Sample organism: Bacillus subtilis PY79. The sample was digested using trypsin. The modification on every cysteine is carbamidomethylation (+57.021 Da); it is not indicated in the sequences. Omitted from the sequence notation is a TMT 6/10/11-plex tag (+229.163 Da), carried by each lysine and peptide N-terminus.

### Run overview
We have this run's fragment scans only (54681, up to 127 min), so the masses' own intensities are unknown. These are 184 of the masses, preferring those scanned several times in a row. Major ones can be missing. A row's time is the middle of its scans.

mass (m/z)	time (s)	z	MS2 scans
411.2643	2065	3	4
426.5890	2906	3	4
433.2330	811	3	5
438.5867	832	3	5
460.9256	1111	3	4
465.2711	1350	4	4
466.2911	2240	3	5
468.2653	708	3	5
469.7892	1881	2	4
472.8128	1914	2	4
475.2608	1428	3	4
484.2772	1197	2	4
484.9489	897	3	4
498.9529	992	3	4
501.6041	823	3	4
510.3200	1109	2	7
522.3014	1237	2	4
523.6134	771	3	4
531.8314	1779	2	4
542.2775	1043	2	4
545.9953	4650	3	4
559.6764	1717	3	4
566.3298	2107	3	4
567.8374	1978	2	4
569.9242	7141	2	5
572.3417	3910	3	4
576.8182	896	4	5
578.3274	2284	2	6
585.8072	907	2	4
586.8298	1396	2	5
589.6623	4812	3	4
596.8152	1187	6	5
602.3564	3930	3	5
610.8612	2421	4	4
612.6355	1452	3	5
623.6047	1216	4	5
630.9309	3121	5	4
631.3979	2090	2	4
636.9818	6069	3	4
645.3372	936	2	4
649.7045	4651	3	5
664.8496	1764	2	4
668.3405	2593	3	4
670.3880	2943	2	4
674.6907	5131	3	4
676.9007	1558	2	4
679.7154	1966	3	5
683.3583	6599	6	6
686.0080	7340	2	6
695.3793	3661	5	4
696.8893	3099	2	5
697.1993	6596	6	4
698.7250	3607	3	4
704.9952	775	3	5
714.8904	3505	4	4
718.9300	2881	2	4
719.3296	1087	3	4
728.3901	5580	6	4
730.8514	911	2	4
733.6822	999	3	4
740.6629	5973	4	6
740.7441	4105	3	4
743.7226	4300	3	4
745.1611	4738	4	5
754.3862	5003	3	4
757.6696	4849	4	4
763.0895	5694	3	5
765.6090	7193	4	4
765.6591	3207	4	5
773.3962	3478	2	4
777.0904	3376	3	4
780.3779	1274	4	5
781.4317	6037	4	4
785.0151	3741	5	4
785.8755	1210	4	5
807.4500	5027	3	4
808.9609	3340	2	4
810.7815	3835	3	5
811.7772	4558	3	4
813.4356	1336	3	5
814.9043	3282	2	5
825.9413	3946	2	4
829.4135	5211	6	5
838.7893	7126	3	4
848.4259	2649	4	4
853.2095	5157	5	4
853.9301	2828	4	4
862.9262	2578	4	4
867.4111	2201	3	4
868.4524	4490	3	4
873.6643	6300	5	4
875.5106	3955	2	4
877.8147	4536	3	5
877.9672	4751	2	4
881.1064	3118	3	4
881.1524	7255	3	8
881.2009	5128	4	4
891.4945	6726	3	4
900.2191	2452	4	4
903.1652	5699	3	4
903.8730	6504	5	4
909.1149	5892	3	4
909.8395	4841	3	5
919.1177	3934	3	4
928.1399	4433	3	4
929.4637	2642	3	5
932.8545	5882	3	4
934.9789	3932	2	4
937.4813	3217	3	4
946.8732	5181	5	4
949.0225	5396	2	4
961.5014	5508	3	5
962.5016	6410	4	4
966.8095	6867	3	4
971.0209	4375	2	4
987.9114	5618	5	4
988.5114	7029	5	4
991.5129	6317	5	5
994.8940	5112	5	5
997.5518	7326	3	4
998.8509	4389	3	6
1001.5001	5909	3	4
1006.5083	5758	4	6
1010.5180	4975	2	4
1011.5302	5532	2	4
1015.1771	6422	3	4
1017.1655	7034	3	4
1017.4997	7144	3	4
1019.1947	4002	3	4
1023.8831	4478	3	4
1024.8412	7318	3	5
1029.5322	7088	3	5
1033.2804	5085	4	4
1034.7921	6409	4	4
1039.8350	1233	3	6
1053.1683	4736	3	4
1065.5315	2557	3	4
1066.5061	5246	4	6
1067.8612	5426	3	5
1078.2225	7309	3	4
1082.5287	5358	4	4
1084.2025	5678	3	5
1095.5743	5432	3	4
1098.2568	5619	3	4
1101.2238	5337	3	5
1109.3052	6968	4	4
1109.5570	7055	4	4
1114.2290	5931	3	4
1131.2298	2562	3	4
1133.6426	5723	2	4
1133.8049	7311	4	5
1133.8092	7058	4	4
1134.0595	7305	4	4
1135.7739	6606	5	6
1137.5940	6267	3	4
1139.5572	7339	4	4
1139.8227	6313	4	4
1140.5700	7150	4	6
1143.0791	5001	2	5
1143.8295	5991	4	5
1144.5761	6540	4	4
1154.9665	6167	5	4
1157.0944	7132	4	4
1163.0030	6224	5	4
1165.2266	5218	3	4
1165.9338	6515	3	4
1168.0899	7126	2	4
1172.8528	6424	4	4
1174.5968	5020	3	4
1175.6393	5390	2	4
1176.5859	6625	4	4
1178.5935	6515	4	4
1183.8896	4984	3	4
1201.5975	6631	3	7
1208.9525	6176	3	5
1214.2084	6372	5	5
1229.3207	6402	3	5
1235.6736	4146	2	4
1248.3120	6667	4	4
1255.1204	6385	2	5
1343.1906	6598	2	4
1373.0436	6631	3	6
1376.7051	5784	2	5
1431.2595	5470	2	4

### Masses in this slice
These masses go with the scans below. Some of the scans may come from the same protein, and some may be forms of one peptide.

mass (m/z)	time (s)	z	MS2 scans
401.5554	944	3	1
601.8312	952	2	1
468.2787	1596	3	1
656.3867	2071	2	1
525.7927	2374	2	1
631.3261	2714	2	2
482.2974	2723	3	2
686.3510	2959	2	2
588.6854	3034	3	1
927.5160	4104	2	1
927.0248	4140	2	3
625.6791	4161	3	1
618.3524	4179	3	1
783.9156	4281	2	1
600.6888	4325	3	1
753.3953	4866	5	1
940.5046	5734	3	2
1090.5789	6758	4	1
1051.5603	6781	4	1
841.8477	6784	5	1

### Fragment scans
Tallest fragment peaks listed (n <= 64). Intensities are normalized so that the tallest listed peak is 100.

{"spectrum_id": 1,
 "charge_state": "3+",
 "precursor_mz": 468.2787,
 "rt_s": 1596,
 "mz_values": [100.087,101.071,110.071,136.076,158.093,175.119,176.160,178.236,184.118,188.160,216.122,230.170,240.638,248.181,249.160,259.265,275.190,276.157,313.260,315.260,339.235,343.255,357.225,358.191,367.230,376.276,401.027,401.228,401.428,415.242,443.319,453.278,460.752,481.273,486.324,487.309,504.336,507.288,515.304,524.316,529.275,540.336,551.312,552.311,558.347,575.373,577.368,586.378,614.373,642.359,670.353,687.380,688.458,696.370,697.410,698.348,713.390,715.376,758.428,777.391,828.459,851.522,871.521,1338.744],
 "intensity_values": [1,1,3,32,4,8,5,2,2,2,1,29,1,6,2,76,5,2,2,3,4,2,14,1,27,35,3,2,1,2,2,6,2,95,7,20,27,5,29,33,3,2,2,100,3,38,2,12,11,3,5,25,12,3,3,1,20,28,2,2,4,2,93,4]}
Top candidate: HNAYLAQK
Estimated probability: 0.99
Next best: n/a
Source protein: Phosphoenolpyruvate-protein phosphotransferase (ptsI, P08838)
What each peak is:
376.276	y1
504.336	y2
575.373	y3
688.458	y4
851.522	y5
367.230	b1
184.118	b1²⁺
481.273	b2
552.311	b3
715.376	b4
358.191	b4²⁺
828.459	b5
486.324	y2-H2O
487.309	y2-NH3
558.347	y3-NH3
698.348	b4-NH3
339.235	a1
453.278	a2
524.316	a3
687.380	a4
101.071	Imm-Q
110.071	Imm-H
136.076	Imm-Y
230.170	whole tag

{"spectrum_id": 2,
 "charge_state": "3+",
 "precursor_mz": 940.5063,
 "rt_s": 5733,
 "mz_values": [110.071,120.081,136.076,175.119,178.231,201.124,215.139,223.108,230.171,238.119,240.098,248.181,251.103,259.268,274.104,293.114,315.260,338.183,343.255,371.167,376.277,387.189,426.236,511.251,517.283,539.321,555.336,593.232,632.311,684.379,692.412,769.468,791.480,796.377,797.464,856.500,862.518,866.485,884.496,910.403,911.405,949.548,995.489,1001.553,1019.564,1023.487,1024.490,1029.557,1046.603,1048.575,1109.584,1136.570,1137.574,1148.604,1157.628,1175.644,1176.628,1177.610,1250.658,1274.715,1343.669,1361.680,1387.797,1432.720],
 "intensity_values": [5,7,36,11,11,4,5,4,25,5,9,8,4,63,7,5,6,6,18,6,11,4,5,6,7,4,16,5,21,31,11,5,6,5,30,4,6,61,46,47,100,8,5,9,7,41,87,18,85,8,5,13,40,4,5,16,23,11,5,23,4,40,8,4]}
Top candidate: LPDELSYEQGALVEPSAVALYAVR
Estimated probability: 0.99
Next best: n/a
Source protein: (R,R)-butanediol dehydrogenase (bdhA, O34788)
What each peak is:
175.119	y1
692.412	y6
791.480	y7
862.518	y8
949.548	y9
1046.603	y10
1175.644	y11
1274.715	y12
1387.797	y13
343.255	b1
555.336	b3
684.379	b4
797.464	b5
884.496	b6
1361.680	b10
1432.720	b11
1157.628	y11-H2O
866.485	b6-H2O
1029.557	b7-H2O
1343.669	b10-H2O
315.260	a1
769.468	a5
856.500	a6
201.124	int(LS)
223.108	int(SY-CO)
251.103	int(SY)
293.114	int(YE)
426.236	int(PSAVA)
539.321	int(PSAVAL)
136.076	Imm-Y
230.171	whole tag

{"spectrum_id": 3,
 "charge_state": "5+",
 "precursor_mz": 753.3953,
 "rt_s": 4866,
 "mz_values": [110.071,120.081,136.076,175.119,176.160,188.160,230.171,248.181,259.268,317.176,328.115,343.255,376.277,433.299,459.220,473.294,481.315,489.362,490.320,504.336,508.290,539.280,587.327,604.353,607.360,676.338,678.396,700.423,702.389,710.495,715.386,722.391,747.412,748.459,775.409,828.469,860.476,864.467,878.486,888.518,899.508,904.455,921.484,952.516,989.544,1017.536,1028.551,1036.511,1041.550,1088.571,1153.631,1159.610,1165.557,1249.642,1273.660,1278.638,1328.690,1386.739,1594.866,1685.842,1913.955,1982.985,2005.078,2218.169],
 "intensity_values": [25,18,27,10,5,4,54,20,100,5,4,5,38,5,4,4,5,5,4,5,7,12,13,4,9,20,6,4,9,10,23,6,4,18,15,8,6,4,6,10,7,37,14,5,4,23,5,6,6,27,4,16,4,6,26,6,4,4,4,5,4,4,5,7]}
Top candidate: DGHHVELAANIGTPDDVKGVLEN[+0.9840]GGEAVGLYR via the M+1 peak
Estimated probability: 0.90
Next best: n/a
Source protein: Phosphoenolpyruvate-protein phosphotransferase (ptsI, P08838)
What each peak is:
175.119	y1
508.290	y4
607.360	y5
678.396	y6
864.467	y8
921.484	y9
1036.511	y10
1165.557	y11
1278.638	y12
2218.169	y19
539.280	b3
676.338	b4
775.409	b5
904.455	b6
1017.536	b7
1088.571	b8
1159.610	b9
1273.660	b10
1386.739	b11
722.391	b12²⁺
1328.690	y24-H2O²⁺
747.412	a5
989.544	a7
328.115	int(PDD)
110.071	Imm-H
136.076	Imm-Y
230.171	whole tag

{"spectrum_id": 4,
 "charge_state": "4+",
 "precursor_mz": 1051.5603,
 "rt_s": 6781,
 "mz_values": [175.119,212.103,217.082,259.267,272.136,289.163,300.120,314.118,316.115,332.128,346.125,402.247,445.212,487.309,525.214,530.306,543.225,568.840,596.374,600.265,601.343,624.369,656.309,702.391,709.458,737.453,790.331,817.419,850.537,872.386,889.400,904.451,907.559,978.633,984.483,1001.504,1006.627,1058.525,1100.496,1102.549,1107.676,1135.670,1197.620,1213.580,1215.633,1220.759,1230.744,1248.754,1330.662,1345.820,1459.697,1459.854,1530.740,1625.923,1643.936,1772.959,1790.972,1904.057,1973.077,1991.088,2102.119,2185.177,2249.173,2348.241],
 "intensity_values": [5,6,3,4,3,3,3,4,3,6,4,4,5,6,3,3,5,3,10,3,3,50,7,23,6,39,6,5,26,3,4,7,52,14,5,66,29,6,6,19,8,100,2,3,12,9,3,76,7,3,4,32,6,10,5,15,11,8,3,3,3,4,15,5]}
Top candidate: VTGHLLGVEIPNPSM[+15.9949]ISEEVIIVAEDLTPSDTAQLNR
Estimated probability: 0.99
Next best: n/a
Source protein: Phosphoenolpyruvate-protein phosphotransferase (ptsI, P08838)
What each peak is:
175.119	y1
289.163	y2
402.247	y3
530.306	y4
601.343	y5
702.391	y6
817.419	y7
904.451	y8
1001.504	y9
1102.549	y10
1215.633	y11
1330.662	y12
1459.697	y13
1530.740	y14
487.309	b3
624.369	b4
737.453	b5
850.537	b6
907.559	b7
1006.627	b8
1135.670	b9
1248.754	b10
1459.854	b12
1643.936	b14
1790.972	b15
1904.057	b16
1991.088	b17
2249.173	b19
2348.241	b20
272.136	y2-NH3
984.483	y9-NH3
1197.620	y11-H2O
1230.744	b10-H2O
1625.923	b14-H2O
1772.959	b15-H2O
1973.077	b17-H2O
2102.119	b18-H2O
2185.177	b19-CH4SO
596.374	a4
709.458	a5
978.633	a8
1107.676	a9
1220.759	a10
212.103	int(PN)
217.082	int(SE)
300.120	int(PSD)
314.118	int(PSM[+15.9949]-H2O)
316.115	int(AED)
332.128	int(PSM[+15.9949])
346.125	int(SEE)
445.212	int(PSM[+15.9949]I)
543.225	int(PNPSM[+15.9949])
600.265	int(PSDTAQ)
656.309	int(PNPSM[+15.9949]I)

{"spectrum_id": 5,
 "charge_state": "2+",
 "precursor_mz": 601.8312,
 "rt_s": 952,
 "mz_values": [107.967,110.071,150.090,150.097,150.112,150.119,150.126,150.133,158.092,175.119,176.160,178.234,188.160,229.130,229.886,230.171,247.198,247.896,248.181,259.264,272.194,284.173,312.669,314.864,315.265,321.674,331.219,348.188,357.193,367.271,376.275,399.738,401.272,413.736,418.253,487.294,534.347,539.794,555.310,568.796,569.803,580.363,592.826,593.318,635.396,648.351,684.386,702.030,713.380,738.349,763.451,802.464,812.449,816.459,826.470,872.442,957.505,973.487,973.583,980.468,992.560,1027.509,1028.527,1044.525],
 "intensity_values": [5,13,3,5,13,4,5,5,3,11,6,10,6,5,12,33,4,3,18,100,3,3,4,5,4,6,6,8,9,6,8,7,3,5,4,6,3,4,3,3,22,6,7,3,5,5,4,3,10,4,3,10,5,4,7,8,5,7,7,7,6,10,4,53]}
Top candidate: TSHSAIMAR
Estimated probability: 0.99
Next best: n/a
Source protein: Phosphoenolpyruvate-protein phosphotransferase (ptsI, P08838)
What each peak is:
175.119	y1
648.351	y6
872.442	y8
331.219	b1
418.253	b2
555.310	b3
321.674	b4²⁺
713.380	b5
357.193	b5²⁺
826.470	b6
413.736	b6²⁺
957.505	b7
158.092	y1-NH3
229.130	y2-NH3
312.669	b4-H2O²⁺
348.188	b5-H2O²⁺
592.826	p-H2O²⁺
593.318	p-NH3²⁺
110.071	Imm-H
230.171	whole tag

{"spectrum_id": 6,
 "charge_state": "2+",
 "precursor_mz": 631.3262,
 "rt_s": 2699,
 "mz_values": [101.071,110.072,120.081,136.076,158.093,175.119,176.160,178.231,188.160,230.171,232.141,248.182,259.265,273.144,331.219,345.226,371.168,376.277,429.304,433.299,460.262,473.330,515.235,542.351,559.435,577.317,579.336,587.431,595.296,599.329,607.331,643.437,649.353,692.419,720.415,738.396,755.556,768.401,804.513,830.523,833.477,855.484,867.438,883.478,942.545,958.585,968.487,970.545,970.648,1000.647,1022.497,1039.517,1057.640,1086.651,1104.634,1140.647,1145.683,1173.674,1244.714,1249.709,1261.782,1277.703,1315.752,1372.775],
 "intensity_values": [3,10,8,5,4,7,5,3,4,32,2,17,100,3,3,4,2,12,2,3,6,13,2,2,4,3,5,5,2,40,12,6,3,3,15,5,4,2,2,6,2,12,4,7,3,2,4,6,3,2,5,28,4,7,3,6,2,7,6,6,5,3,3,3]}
Top candidate: TEFLYM[+15.9949]GR
Estimated probability: 0.90
Next best: n/a
Source protein: Phosphoenolpyruvate-protein phosphotransferase (ptsI, P08838)
What each peak is:
175.119	y1
232.141	y2
331.219	b1
460.262	b2
607.331	b3
720.415	b4
883.478	b5
158.093	y1-NH3
738.396	y6-CH4SO
867.438	y7-CH4SO
579.336	a3
692.419	a4
855.484	a5
599.329	p-CH4SO²⁺
120.081	Imm-F
136.076	Imm-Y
230.171	whole tag

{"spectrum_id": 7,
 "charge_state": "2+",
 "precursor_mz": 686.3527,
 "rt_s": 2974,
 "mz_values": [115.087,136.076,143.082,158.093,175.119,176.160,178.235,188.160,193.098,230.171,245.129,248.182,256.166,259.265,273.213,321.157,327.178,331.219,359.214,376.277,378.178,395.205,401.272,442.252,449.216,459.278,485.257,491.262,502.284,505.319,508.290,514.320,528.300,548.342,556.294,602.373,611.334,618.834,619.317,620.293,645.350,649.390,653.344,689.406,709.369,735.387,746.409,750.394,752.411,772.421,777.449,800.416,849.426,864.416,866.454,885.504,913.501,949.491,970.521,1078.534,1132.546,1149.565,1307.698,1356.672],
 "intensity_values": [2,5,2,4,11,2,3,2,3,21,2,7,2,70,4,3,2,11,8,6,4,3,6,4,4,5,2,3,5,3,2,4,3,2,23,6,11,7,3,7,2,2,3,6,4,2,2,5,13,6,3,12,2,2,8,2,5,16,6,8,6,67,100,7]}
Top candidate: EM[+15.9949]NPFLGYR
Estimated probability: 0.99
Next best: n/a
Source protein: Phosphoenolpyruvate-protein phosphotransferase (ptsI, P08838)
What each peak is:
175.119	y1
395.205	y3
508.290	y4
752.411	y6
866.454	y7
359.214	b1
620.293	b3
864.416	b5
158.093	y1-NH3
321.157	y2-NH3
378.178	y3-NH3
491.262	y4-NH3
735.387	y6-NH3
849.426	y7-NH3
949.491	y8-CH4SO
442.252	b2-CH4SO
556.294	b3-CH4SO
653.344	b4-CH4SO
800.416	b5-CH4SO
913.501	b6-CH4SO
970.521	b7-CH4SO
331.219	a1
136.076	Imm-Y
230.171	whole tag

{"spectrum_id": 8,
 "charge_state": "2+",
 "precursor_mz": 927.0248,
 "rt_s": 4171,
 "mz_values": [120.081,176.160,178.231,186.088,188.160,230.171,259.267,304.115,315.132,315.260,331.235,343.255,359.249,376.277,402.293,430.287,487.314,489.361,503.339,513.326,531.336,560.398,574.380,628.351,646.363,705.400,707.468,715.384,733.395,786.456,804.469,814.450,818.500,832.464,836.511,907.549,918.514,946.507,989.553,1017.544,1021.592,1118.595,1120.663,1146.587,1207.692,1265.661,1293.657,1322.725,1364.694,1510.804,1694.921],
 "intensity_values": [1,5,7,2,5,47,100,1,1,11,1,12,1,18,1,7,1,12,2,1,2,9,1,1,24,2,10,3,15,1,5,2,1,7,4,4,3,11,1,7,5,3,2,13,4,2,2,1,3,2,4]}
Top candidate: ISTDSVNAEFALK
Estimated probability: 0.99
Next best: n/a
Source protein: Phosphoenolpyruvate-protein phosphotransferase (ptsI, P08838)
What each peak is:
376.277	y1
489.361	y2
560.398	y3
707.468	y4
836.511	y5
907.549	y6
1021.592	y7
1120.663	y8
1207.692	y9
1322.725	y10
1510.804	y12
343.255	b1
430.287	b2
531.336	b3
646.363	b4
733.395	b5
832.464	b6
946.507	b7
1017.544	b8
1146.587	b9
1293.657	b10
1364.694	b11
359.249	y1-NH3
818.500	y5-H2O
513.326	b3-H2O
628.351	b4-H2O
715.384	b5-H2O
814.450	b6-H2O
315.260	a1
402.293	a2
503.339	a3
705.400	a5
804.469	a6
989.553	a8
1118.595	a9
1265.661	a10
918.514	p-NH3²⁺
186.088	int(NA)
304.115	int(STD)
315.132	int(NAE)
120.081	Imm-F
230.171	whole tag

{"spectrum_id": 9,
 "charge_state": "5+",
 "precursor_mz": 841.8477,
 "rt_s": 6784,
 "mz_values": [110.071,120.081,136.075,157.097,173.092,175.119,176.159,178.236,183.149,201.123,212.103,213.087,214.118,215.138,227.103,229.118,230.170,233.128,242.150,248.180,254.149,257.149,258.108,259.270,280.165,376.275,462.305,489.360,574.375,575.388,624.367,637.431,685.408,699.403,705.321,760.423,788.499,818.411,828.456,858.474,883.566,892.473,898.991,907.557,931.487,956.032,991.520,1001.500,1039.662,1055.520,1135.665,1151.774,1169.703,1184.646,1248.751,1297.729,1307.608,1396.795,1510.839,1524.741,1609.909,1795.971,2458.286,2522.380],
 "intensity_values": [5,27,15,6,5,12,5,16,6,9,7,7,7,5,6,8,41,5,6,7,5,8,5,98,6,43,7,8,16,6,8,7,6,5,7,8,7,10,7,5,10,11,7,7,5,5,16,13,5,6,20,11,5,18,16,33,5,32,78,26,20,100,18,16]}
Top candidate: VTGHLLGVEIPNPSM[+15.9949]ISEEVIIVAEDLTPSDTAQLNR via the M+2 peak
Estimated probability: 0.55
Next best: VTGHLLGVEIPN[+0.9840]PSM[+15.9949]ISEEVIIVAEDLTPSDTAQLNR via the M+1 peak, probability 0.05; something unlisted, probability 0.40
The extra dalton could be deamidation or an isotope peak.
Source protein: Phosphoenolpyruvate-protein phosphotransferase (ptsI, P08838), if the peptide is right
What each peak is for the leading candidate:
175.119	y1
1001.500	y9
624.367	b4
907.557	b7
1135.665	b9
1248.751	b10
110.071	Imm-H
230.170	whole tag

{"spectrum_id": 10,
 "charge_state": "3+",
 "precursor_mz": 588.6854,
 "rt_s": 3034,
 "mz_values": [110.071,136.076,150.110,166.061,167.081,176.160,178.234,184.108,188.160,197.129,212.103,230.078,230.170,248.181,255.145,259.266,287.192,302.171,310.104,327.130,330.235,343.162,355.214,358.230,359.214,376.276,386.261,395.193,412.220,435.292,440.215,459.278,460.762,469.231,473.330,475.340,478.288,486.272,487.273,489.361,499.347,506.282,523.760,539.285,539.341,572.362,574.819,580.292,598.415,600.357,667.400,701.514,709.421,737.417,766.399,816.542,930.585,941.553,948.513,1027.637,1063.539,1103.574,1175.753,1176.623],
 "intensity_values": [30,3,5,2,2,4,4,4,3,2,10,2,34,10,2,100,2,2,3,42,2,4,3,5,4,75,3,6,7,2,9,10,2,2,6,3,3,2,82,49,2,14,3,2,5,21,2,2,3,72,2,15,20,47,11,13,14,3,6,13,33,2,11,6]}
Top candidate: GAEIHPNDIVIK
Estimated probability: 0.99
Next best: n/a
Source protein: (R,R)-butanediol dehydrogenase (bdhA, O34788)
What each peak is:
376.276	y1
489.361	y2
701.514	y4
816.542	y5
930.585	y6
1027.637	y7
287.192	b1
358.230	b2
487.273	b3
600.357	b4
737.417	b5
948.513	b7
1063.539	b8
1176.623	b9
523.760	b8-NH3²⁺
330.235	a2
459.278	a3
572.362	a4
709.421	a5
184.108	int(PN-CO)
212.103	int(PN)
230.078	int(ND)
327.130	int(PND)
343.162	int(NDI)
440.215	int(PNDI)
539.285	int(PNDIV)
110.071	Imm-H
230.170	whole tag

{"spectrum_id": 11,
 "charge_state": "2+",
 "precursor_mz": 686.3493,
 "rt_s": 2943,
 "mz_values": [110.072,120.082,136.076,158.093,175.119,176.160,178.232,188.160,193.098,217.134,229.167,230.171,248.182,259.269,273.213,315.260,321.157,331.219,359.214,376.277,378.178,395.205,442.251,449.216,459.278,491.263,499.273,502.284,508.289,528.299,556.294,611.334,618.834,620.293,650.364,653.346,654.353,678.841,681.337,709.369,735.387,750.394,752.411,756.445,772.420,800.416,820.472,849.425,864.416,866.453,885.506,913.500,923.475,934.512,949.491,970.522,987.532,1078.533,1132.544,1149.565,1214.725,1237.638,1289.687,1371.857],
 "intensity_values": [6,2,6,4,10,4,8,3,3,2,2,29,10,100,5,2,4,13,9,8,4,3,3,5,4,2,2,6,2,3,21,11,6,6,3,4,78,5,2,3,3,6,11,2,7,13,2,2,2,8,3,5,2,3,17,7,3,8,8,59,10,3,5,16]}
Same precursor as scan 7. The peaks in common include that scan's b1, b3, b5, y1, y3, y4, y6 and y7.
Top candidate: EM[+15.9949]NPFLGYR
Estimated probability: 0.99
Next best: n/a
Source protein: Phosphoenolpyruvate-protein phosphotransferase (ptsI, P08838)
What each peak is:
175.119	y1
395.205	y3
508.289	y4
752.411	y6
866.453	y7
359.214	b1
620.293	b3
864.416	b5
158.093	y1-NH3
321.157	y2-NH3
378.178	y3-NH3
491.263	y4-NH3
735.387	y6-NH3
849.425	y7-NH3
949.491	y8-CH4SO
442.251	b2-CH4SO
556.294	b3-CH4SO
653.346	b4-CH4SO
800.416	b5-CH4SO
913.500	b6-CH4SO
970.522	b7-CH4SO
331.219	a1
654.353	p-CH4SO²⁺
120.082	Imm-F
136.076	Imm-Y
230.171	whole tag

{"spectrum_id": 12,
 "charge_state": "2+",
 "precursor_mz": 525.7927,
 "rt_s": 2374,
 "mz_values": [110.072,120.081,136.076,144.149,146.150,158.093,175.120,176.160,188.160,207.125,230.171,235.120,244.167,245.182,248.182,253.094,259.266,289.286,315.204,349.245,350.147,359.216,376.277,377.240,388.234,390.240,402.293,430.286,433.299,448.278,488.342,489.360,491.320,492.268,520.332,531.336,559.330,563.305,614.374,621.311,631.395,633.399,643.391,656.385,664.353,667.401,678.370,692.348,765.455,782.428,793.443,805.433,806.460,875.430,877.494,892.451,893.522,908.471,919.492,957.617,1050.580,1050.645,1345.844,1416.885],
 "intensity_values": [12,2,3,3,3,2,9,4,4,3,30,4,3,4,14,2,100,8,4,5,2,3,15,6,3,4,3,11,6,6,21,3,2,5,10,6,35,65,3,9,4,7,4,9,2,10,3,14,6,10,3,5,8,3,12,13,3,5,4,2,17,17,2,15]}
Top candidate: FDEAIAR
Estimated probability: 0.98
Next best: n/a
Source protein: Phosphoenolpyruvate-protein phosphotransferase (ptsI, P08838)
What each peak is:
175.120	y1
377.240	b1
492.268	b2
621.311	b3
692.348	b4
805.433	b5
158.093	y1-NH3
349.245	a1
664.353	a4
1050.580	p
120.081	Imm-F
230.171	whole tag

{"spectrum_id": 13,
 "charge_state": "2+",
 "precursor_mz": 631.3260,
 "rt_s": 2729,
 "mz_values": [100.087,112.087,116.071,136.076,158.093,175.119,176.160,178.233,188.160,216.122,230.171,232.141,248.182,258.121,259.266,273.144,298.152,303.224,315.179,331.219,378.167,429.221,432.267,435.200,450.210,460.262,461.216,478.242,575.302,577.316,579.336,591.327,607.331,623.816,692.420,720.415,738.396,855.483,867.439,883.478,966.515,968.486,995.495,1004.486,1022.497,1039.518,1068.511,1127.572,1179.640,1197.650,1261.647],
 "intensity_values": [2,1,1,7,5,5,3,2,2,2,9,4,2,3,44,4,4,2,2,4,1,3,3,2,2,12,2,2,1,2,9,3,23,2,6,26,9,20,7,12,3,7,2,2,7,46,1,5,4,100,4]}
The same precursor as scan 6. Recurring here: scan 6's b1, b2, b3, b4, b5, y1 and y2.
Top candidate: TEFLYM[+15.9949]GR
Estimated probability: 0.99
Next best: n/a
Source protein: Phosphoenolpyruvate-protein phosphotransferase (ptsI, P08838)
What each peak is:
175.119	y1
232.141	y2
331.219	b1
460.262	b2
607.331	b3
720.415	b4
883.478	b5
158.093	y1-NH3
315.179	y3-CH4SO
478.242	y4-CH4SO
591.327	y5-CH4SO
738.396	y6-CH4SO
867.439	y7-CH4SO
966.515	b6-CH4SO
303.224	a1
432.267	a2
579.336	a3
692.420	a4
855.483	a5
1261.647	p
112.087	Imm-R-NH3
136.076	Imm-Y
230.171	whole tag

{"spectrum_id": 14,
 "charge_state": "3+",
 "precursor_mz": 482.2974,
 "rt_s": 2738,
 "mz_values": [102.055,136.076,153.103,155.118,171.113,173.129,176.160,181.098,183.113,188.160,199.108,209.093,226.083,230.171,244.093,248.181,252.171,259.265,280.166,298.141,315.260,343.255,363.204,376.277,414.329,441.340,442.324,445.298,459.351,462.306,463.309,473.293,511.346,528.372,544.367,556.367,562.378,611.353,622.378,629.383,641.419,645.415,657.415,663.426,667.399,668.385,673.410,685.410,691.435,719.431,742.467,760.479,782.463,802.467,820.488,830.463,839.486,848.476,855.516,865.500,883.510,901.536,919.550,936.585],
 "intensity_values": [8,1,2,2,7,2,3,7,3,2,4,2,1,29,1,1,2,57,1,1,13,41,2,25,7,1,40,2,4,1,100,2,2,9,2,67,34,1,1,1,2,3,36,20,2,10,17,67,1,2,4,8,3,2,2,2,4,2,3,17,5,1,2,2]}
Top candidate: LVNEPTVSK
Estimated probability: 0.99
Next best: n/a
Source protein: Phosphoenolpyruvate-protein phosphotransferase (ptsI, P08838)
What each peak is:
376.277	y1
463.309	y2
562.378	y3
663.426	y4
760.479	y5
343.255	b1
442.324	b2
556.367	b3
685.410	b4
782.463	b5
883.510	b6
445.298	y2-H2O
544.367	y3-H2O
645.415	y4-H2O
742.467	y5-H2O
667.399	b4-H2O
668.385	b4-NH3
865.500	b6-H2O
315.260	a1
414.329	a2
528.372	a3
657.415	a4
855.516	a6
171.113	int(PT-CO)
181.098	int(PT-H2O)
199.108	int(PT)
226.083	int(NE-H2O)
244.093	int(NE)
102.055	Imm-E
230.171	whole tag

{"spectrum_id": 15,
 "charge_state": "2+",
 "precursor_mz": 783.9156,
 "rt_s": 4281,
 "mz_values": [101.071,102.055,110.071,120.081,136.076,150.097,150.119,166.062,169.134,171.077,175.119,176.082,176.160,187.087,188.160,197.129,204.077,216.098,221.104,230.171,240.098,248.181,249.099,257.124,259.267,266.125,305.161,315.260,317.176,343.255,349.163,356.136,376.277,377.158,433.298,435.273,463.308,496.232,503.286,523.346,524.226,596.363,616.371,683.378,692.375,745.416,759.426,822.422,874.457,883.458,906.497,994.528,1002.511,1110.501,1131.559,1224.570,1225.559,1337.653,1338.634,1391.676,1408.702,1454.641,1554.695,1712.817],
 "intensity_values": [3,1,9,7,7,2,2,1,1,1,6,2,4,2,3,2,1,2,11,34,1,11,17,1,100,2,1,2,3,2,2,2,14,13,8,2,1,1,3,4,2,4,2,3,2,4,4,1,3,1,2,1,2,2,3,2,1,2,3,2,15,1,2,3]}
Top candidate: LCLEEQEIFR via the M+1 peak
Estimated probability: 0.90
Next best: n/a
Source protein: Phosphoenolpyruvate-protein phosphotransferase (ptsI, P08838)
What each peak is:
175.119	y1
435.273	y3
692.375	y5
343.255	b1
503.286	b2
616.371	b3
745.416	b4
874.457	b5
1002.511	b6
1131.559	b7
305.161	y2-NH3
315.260	a1
101.071	Imm-Q
102.055	Imm-E
120.081	Imm-F
230.171	whole tag

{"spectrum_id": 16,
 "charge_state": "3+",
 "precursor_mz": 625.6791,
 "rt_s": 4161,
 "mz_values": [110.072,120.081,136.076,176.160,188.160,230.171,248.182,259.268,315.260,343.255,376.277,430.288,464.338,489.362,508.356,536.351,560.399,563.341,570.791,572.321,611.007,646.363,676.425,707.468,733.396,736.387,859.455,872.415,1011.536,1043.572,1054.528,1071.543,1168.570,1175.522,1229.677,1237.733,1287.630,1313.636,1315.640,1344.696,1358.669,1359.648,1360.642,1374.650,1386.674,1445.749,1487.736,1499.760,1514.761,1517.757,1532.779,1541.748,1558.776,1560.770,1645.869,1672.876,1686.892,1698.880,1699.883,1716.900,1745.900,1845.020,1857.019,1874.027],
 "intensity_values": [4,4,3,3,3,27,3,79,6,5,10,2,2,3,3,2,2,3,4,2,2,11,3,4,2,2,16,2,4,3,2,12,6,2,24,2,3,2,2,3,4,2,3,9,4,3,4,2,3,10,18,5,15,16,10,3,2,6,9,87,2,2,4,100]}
Against scan 8, the neutral mass is about 21.98 Da heavier. Shared peaks include that scan's b1, b2, b4, b5, y1, y2, y3 and y4. Shifted by that mass: scan 8's b9 to 1168.570, b10 to 1315.640, b11 to 1386.674, y7 to 1043.572, y9 to 1229.677.
Top candidate: ISTDSVNAEFALK + a sodium ion in place of a proton (+21.982 Da) (site open)
Estimated probability: 0.90
Next best: n/a
Source protein: Phosphoenolpyruvate-protein phosphotransferase (ptsI, P08838)
What each peak is:
376.277	y1
489.362	y2
560.399	y3
707.468	y4
1043.572	y7
1229.677	y9
1344.696	y10
1445.749	y11
1532.779	y12
343.255	b1
430.288	b2
646.363	b4
733.396	b5
1168.570	b9
1315.640	b10
1386.674	b11
1499.760	b12
1514.761	y12-H2O
315.260	a1
120.081	Imm-F
230.171	whole tag

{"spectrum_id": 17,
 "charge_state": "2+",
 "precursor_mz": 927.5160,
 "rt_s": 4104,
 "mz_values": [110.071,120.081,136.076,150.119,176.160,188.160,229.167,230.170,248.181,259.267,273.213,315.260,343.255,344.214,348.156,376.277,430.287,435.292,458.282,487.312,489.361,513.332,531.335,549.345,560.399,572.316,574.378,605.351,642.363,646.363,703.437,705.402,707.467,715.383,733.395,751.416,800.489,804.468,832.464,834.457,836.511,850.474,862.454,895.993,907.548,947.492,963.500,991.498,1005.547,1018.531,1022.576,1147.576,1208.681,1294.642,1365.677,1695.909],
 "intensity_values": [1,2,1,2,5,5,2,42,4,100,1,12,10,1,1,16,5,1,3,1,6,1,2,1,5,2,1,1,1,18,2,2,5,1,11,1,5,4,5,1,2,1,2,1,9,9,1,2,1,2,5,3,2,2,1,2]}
Relative to scan 8, the neutral mass is about 0.98 Da heavier. The peaks in common include that scan's b5, b6, y1, y2, y3, y4, y5 and y6. Moved by the same mass: that scan's b7 to 947.492, b8 to 1018.531, b9 to 1147.576, b10 to 1294.642, b11 to 1365.677.
Top candidate: ISTDSVN[+0.9840]AEFALK
Estimated probability: 0.99
Next best: n/a
Source protein: Phosphoenolpyruvate-protein phosphotransferase (ptsI, P08838)
What each peak is:
376.277	y1
489.361	y2
560.399	y3
707.467	y4
836.511	y5
907.548	y6
1022.576	y7
1208.681	y9
343.255	b1
430.287	b2
531.335	b3
646.363	b4
733.395	b5
832.464	b6
947.492	b7
1018.531	b8
1147.576	b9
1294.642	b10
1365.677	b11
1005.547	y7-NH3
715.383	b5-H2O
315.260	a1
705.402	a5
804.468	a6
348.156	int(AEF)
120.081	Imm-F
230.170	whole tag

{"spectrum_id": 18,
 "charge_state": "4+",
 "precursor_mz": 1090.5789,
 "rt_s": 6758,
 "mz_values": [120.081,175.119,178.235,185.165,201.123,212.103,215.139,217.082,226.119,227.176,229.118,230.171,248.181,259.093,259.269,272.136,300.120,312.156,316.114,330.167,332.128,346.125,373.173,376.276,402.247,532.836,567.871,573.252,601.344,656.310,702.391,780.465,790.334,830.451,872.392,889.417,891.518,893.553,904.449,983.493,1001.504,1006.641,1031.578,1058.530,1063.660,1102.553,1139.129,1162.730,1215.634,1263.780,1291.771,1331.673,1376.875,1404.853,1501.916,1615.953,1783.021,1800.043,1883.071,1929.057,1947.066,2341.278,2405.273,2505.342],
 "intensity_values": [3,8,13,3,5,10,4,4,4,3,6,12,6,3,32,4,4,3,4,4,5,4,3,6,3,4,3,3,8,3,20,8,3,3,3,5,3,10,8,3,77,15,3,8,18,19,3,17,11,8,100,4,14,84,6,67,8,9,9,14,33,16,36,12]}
Against scan 4, the neutral mass is about 156.07 Da heavier. The peaks in common include that scan's y1, y3, y5, y6, y8, y9, y10 and y11. Shifted by that mass: that scan's b9 to 1291.771 (b10 here), b10 to 1404.853 (b11 here), b12 to 1615.953 (b13 here), b14 to 1800.043 (b15 here), b15 to 1947.066 (b16 here).
Top candidate: RVTGHLLGVEIPNPSM[+15.9949]ISEEVIIVAEDLTPSDTAQLNR
Estimated probability: 0.99
Next best: n/a
Source protein: Phosphoenolpyruvate-protein phosphotransferase (ptsI, P08838)
What each peak is:
175.119	y1
402.247	y3
601.344	y5
702.391	y6
904.449	y8
1001.504	y9
1102.553	y10
1215.634	y11
780.465	b5
893.553	b6
1006.641	b7
1063.660	b8
1162.730	b9
1291.771	b10
1404.853	b11
1501.916	b12
1615.953	b13
1800.043	b15
1947.066	b16
2405.273	b20
272.136	y2-NH3
983.493	y9-H2O
1783.021	b15-NH3
891.518	b15-H2O²⁺
1883.071	b16-CH4SO
1929.057	b16-H2O
2341.278	b20-CH4SO
1263.780	a10
201.123	int(VT)
212.103	int(PN)
215.139	int(LT)
217.082	int(SE)
227.176	int(LL)
229.118	int(VE)
259.093	int(EE)
300.120	int(PSD)
312.156	int(ISE-H2O)
316.114	int(AED)
330.167	int(ISE)
332.128	int(PSM[+15.9949])
346.125	int(SEE)
656.310	int(PNPSM[+15.9949]I)
230.171	whole tag

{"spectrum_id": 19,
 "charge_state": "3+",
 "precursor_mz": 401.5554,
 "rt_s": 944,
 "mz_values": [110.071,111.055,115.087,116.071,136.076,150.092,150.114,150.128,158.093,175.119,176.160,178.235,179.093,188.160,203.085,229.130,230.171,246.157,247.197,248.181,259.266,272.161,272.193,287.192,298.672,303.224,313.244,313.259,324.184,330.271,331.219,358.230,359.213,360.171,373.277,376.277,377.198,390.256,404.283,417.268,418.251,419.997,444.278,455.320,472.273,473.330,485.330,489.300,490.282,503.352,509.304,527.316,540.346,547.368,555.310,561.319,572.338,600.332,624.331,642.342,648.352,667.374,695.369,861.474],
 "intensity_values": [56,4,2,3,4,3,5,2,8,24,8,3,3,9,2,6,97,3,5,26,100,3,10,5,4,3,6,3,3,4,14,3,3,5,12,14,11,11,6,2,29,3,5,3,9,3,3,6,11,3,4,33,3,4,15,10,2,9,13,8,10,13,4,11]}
The same neutral mass as scan 5, at another charge and at about the same time. The peaks in common include that scan's b1, b2, b3, y1 and y6.
Top candidate: TSHSAIMAR
Estimated probability: 0.99
Next best: n/a
Source protein: Phosphoenolpyruvate-protein phosphotransferase (ptsI, P08838)
What each peak is:
175.119	y1
246.157	y2
377.198	y3
490.282	y4
561.319	y5
648.352	y6
331.219	b1
418.251	b2
555.310	b3
642.342	b4
158.093	y1-NH3
229.130	y2-NH3
360.171	y3-NH3
472.273	y4-H2O
624.331	b4-H2O
695.369	b5-H2O
303.224	a1
390.256	a2
527.316	a3
272.161	int(SAI)
110.071	Imm-H
230.171	whole tag

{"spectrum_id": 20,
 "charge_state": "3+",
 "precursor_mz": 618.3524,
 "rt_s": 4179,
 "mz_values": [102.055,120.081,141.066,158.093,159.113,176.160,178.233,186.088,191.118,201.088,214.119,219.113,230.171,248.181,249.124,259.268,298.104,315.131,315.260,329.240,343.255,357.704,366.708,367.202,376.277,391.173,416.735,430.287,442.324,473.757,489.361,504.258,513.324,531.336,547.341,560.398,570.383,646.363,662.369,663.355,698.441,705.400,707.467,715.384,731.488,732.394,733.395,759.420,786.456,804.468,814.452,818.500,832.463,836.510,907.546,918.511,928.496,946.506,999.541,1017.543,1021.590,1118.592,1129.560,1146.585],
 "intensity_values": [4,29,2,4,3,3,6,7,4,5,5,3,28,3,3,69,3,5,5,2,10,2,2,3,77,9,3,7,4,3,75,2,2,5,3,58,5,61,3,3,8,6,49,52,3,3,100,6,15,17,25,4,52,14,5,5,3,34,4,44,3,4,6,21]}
Same neutral mass as scan 8, in a different charge state and at about the same time. Recurring here: that scan's b9, y1, y2, y3, y4, y5, y6 and y7.
Top candidate: ISTDSVNAEFALK
Estimated probability: 0.99
Next best: n/a
Source protein: Phosphoenolpyruvate-protein phosphotransferase (ptsI, P08838)
What each peak is:
376.277	y1
489.361	y2
560.398	y3
707.467	y4
836.510	y5
907.546	y6
1021.590	y7
343.255	b1
430.287	b2
531.336	b3
646.363	b4
733.395	b5
832.463	b6
946.506	b7
1017.543	b8
1146.585	b9
818.500	y5-H2O
513.324	b3-H2O
715.384	b5-H2O
814.452	b6-H2O
928.496	b7-H2O
999.541	b8-H2O
1129.560	b9-NH3
315.260	a1
705.400	a5
804.468	a6
918.511	a7
1118.592	a9
158.093	int(NA-CO)
186.088	int(NA)
191.118	int(FA-CO)
201.088	int(AE)
214.119	int(VN)
219.113	int(FA)
315.131	int(NAE)
102.055	Imm-E
120.081	Imm-F
230.171	whole tag

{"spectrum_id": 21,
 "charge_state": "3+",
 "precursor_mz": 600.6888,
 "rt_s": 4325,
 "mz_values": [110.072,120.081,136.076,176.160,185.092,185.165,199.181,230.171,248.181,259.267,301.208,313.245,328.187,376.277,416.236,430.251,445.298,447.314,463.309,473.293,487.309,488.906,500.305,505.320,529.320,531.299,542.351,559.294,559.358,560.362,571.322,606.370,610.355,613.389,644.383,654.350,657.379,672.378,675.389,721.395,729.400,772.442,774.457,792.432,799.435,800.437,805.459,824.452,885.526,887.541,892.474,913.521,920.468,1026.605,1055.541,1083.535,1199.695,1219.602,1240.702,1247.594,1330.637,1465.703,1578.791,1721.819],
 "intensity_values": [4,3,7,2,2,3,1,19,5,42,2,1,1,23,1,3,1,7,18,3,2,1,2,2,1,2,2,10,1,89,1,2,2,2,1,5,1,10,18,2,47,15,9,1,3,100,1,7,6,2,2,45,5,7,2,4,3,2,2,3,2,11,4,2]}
Top candidate: AEELGAIIVDPSK
Estimated probability: 0.99
Next best: n/a
Source protein: (R,R)-butanediol dehydrogenase (bdhA, O34788)
What each peak is:
376.277	y1
463.309	y2
560.362	y3
675.389	y4
774.457	y5
887.541	y6
301.208	b1
430.251	b2
559.294	b3
672.378	b4
729.400	b5
800.437	b6
913.521	b7
1026.605	b8
1240.702	b10
445.298	y2-H2O
542.351	y3-H2O
657.379	y4-H2O
531.299	a3
644.383	a4
772.442	a6
885.526	a7
185.092	int(PS)
328.187	int(IVD)
230.171	whole tag

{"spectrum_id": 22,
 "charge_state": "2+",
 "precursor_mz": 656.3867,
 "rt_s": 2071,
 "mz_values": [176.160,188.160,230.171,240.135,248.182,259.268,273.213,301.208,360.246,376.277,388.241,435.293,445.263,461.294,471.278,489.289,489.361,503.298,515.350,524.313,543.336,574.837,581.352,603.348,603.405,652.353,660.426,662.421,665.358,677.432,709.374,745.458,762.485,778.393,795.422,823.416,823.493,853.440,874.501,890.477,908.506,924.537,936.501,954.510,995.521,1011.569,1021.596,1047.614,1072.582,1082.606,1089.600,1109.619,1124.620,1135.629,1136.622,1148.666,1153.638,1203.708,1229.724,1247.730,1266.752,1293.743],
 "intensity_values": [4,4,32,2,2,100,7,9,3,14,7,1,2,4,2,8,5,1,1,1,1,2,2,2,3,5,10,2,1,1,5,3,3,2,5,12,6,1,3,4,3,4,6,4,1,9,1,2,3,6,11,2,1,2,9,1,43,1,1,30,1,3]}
Top candidate: ASTYGNLK
Estimated probability: 0.99
Next best: n/a
Source protein: Phosphoenolpyruvate-protein phosphotransferase (ptsI, P08838)
What each peak is:
376.277	y1
489.361	y2
603.405	y3
660.426	y4
823.493	y5
924.537	y6
1011.569	y7
301.208	b1
388.241	b2
489.289	b3
652.353	b4
709.374	b5
823.416	b6
936.501	b7
471.278	b3-H2O
273.213	a1
360.246	a2
461.294	a3
795.422	a6
908.506	a7
230.171	whole tag

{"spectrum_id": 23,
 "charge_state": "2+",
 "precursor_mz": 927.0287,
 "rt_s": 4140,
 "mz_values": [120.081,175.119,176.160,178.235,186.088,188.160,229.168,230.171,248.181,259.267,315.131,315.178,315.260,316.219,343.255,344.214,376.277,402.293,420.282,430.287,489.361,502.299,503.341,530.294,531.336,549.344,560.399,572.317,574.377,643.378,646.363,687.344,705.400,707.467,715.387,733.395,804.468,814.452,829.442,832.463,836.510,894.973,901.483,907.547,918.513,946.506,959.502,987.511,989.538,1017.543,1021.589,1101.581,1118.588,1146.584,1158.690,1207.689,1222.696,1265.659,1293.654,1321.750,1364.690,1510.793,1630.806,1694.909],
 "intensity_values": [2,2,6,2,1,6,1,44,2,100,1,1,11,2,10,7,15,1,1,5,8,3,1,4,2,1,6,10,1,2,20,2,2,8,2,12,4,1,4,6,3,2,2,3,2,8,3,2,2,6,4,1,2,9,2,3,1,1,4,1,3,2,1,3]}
Same neutral mass as scan 20, at another charge. The peaks in common include that scan's b9, y1, y2, y3, y4, y5, y6 and y7.
Top candidate: ISTDSVNAEFALK
Estimated probability: 0.99
Next best: n/a
Source protein: Phosphoenolpyruvate-protein phosphotransferase (ptsI, P08838)
What each peak is:
376.277	y1
489.361	y2
560.399	y3
707.467	y4
836.510	y5
907.547	y6
1021.589	y7
1207.689	y9
1510.793	y12
343.255	b1
430.287	b2
531.336	b3
646.363	b4
733.395	b5
832.463	b6
946.506	b7
1017.543	b8
1146.584	b9
1293.654	b10
1364.690	b11
715.387	b5-H2O
814.452	b6-H2O
315.260	a1
402.293	a2
503.341	a3
705.400	a5
804.468	a6
1118.588	a9
1265.659	a10
918.513	p-NH3²⁺
186.088	int(NA)
315.131	int(NAE)
120.081	Imm-F
230.171	whole tag

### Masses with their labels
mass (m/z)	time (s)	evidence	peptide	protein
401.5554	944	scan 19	TSHSAIMAR	ptsI
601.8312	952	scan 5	TSHSAIMAR	ptsI
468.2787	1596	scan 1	HNAYLAQK	ptsI
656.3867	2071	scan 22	ASTYGNLK	ptsI
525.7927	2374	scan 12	FDEAIAR	ptsI
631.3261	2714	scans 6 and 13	TEFLYM[+15.9949]GR	ptsI
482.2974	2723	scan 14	LVNEPTVSK	ptsI
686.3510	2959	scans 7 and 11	EM[+15.9949]NPFLGYR	ptsI
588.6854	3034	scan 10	GAEIHPNDIVIK	bdhA
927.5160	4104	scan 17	ISTDSVN[+0.9840]AEFALK	ptsI
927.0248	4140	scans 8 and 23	ISTDSVNAEFALK	ptsI
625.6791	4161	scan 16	ISTDSVNAEFALK with a sodium ion in place of a proton (+21.982 Da) (unlocalised)	ptsI
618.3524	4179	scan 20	ISTDSVNAEFALK	ptsI
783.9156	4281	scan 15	LCLEEQEIFR via the M+1 peak	ptsI
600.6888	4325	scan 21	AEELGAIIVDPSK	bdhA
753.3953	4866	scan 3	DGHHVELAANIGTPDDVKGVLEN[+0.9840]GGEAVGLYR via the M+1 peak	ptsI
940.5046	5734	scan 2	LPDELSYEQGALVEPSAVALYAVR	bdhA
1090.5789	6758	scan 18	RVTGHLLGVEIPNPSM[+15.9949]ISEEVIIVAEDLTPSDTAQLNR	ptsI
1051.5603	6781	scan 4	VTGHLLGVEIPNPSM[+15.9949]ISEEVIIVAEDLTPSDTAQLNR	ptsI
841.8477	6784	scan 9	VTGHLLGVEIPNPSM[+15.9949]ISEEVIIVAEDLTPSDTAQLNR via the M+2 peak (uncertain)	ptsI, if the peptide is right

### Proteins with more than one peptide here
- Scans 1, 3, 4, 5, 6, 7, 8, 11, 12, 13, 14, 15, 16, 17, 18, 19, 20, 22 and 23: 12 peptides of Phosphoenolpyruvate-protein phosphotransferase (ptsI, P08838). These scans cover residues 43-49, 93-105, 136-173, 187-195, 243-250, 256-304, 350-358, 362-371 and 380-387 of its 570 residues. Scan 9 may belong here too.
- Scans 2, 10 and 21: 3 peptides of (R,R)-butanediol dehydrogenase (bdhA, O34788). These scans cover residues 139-162, 209-221 and 272-283 of its 346 residues.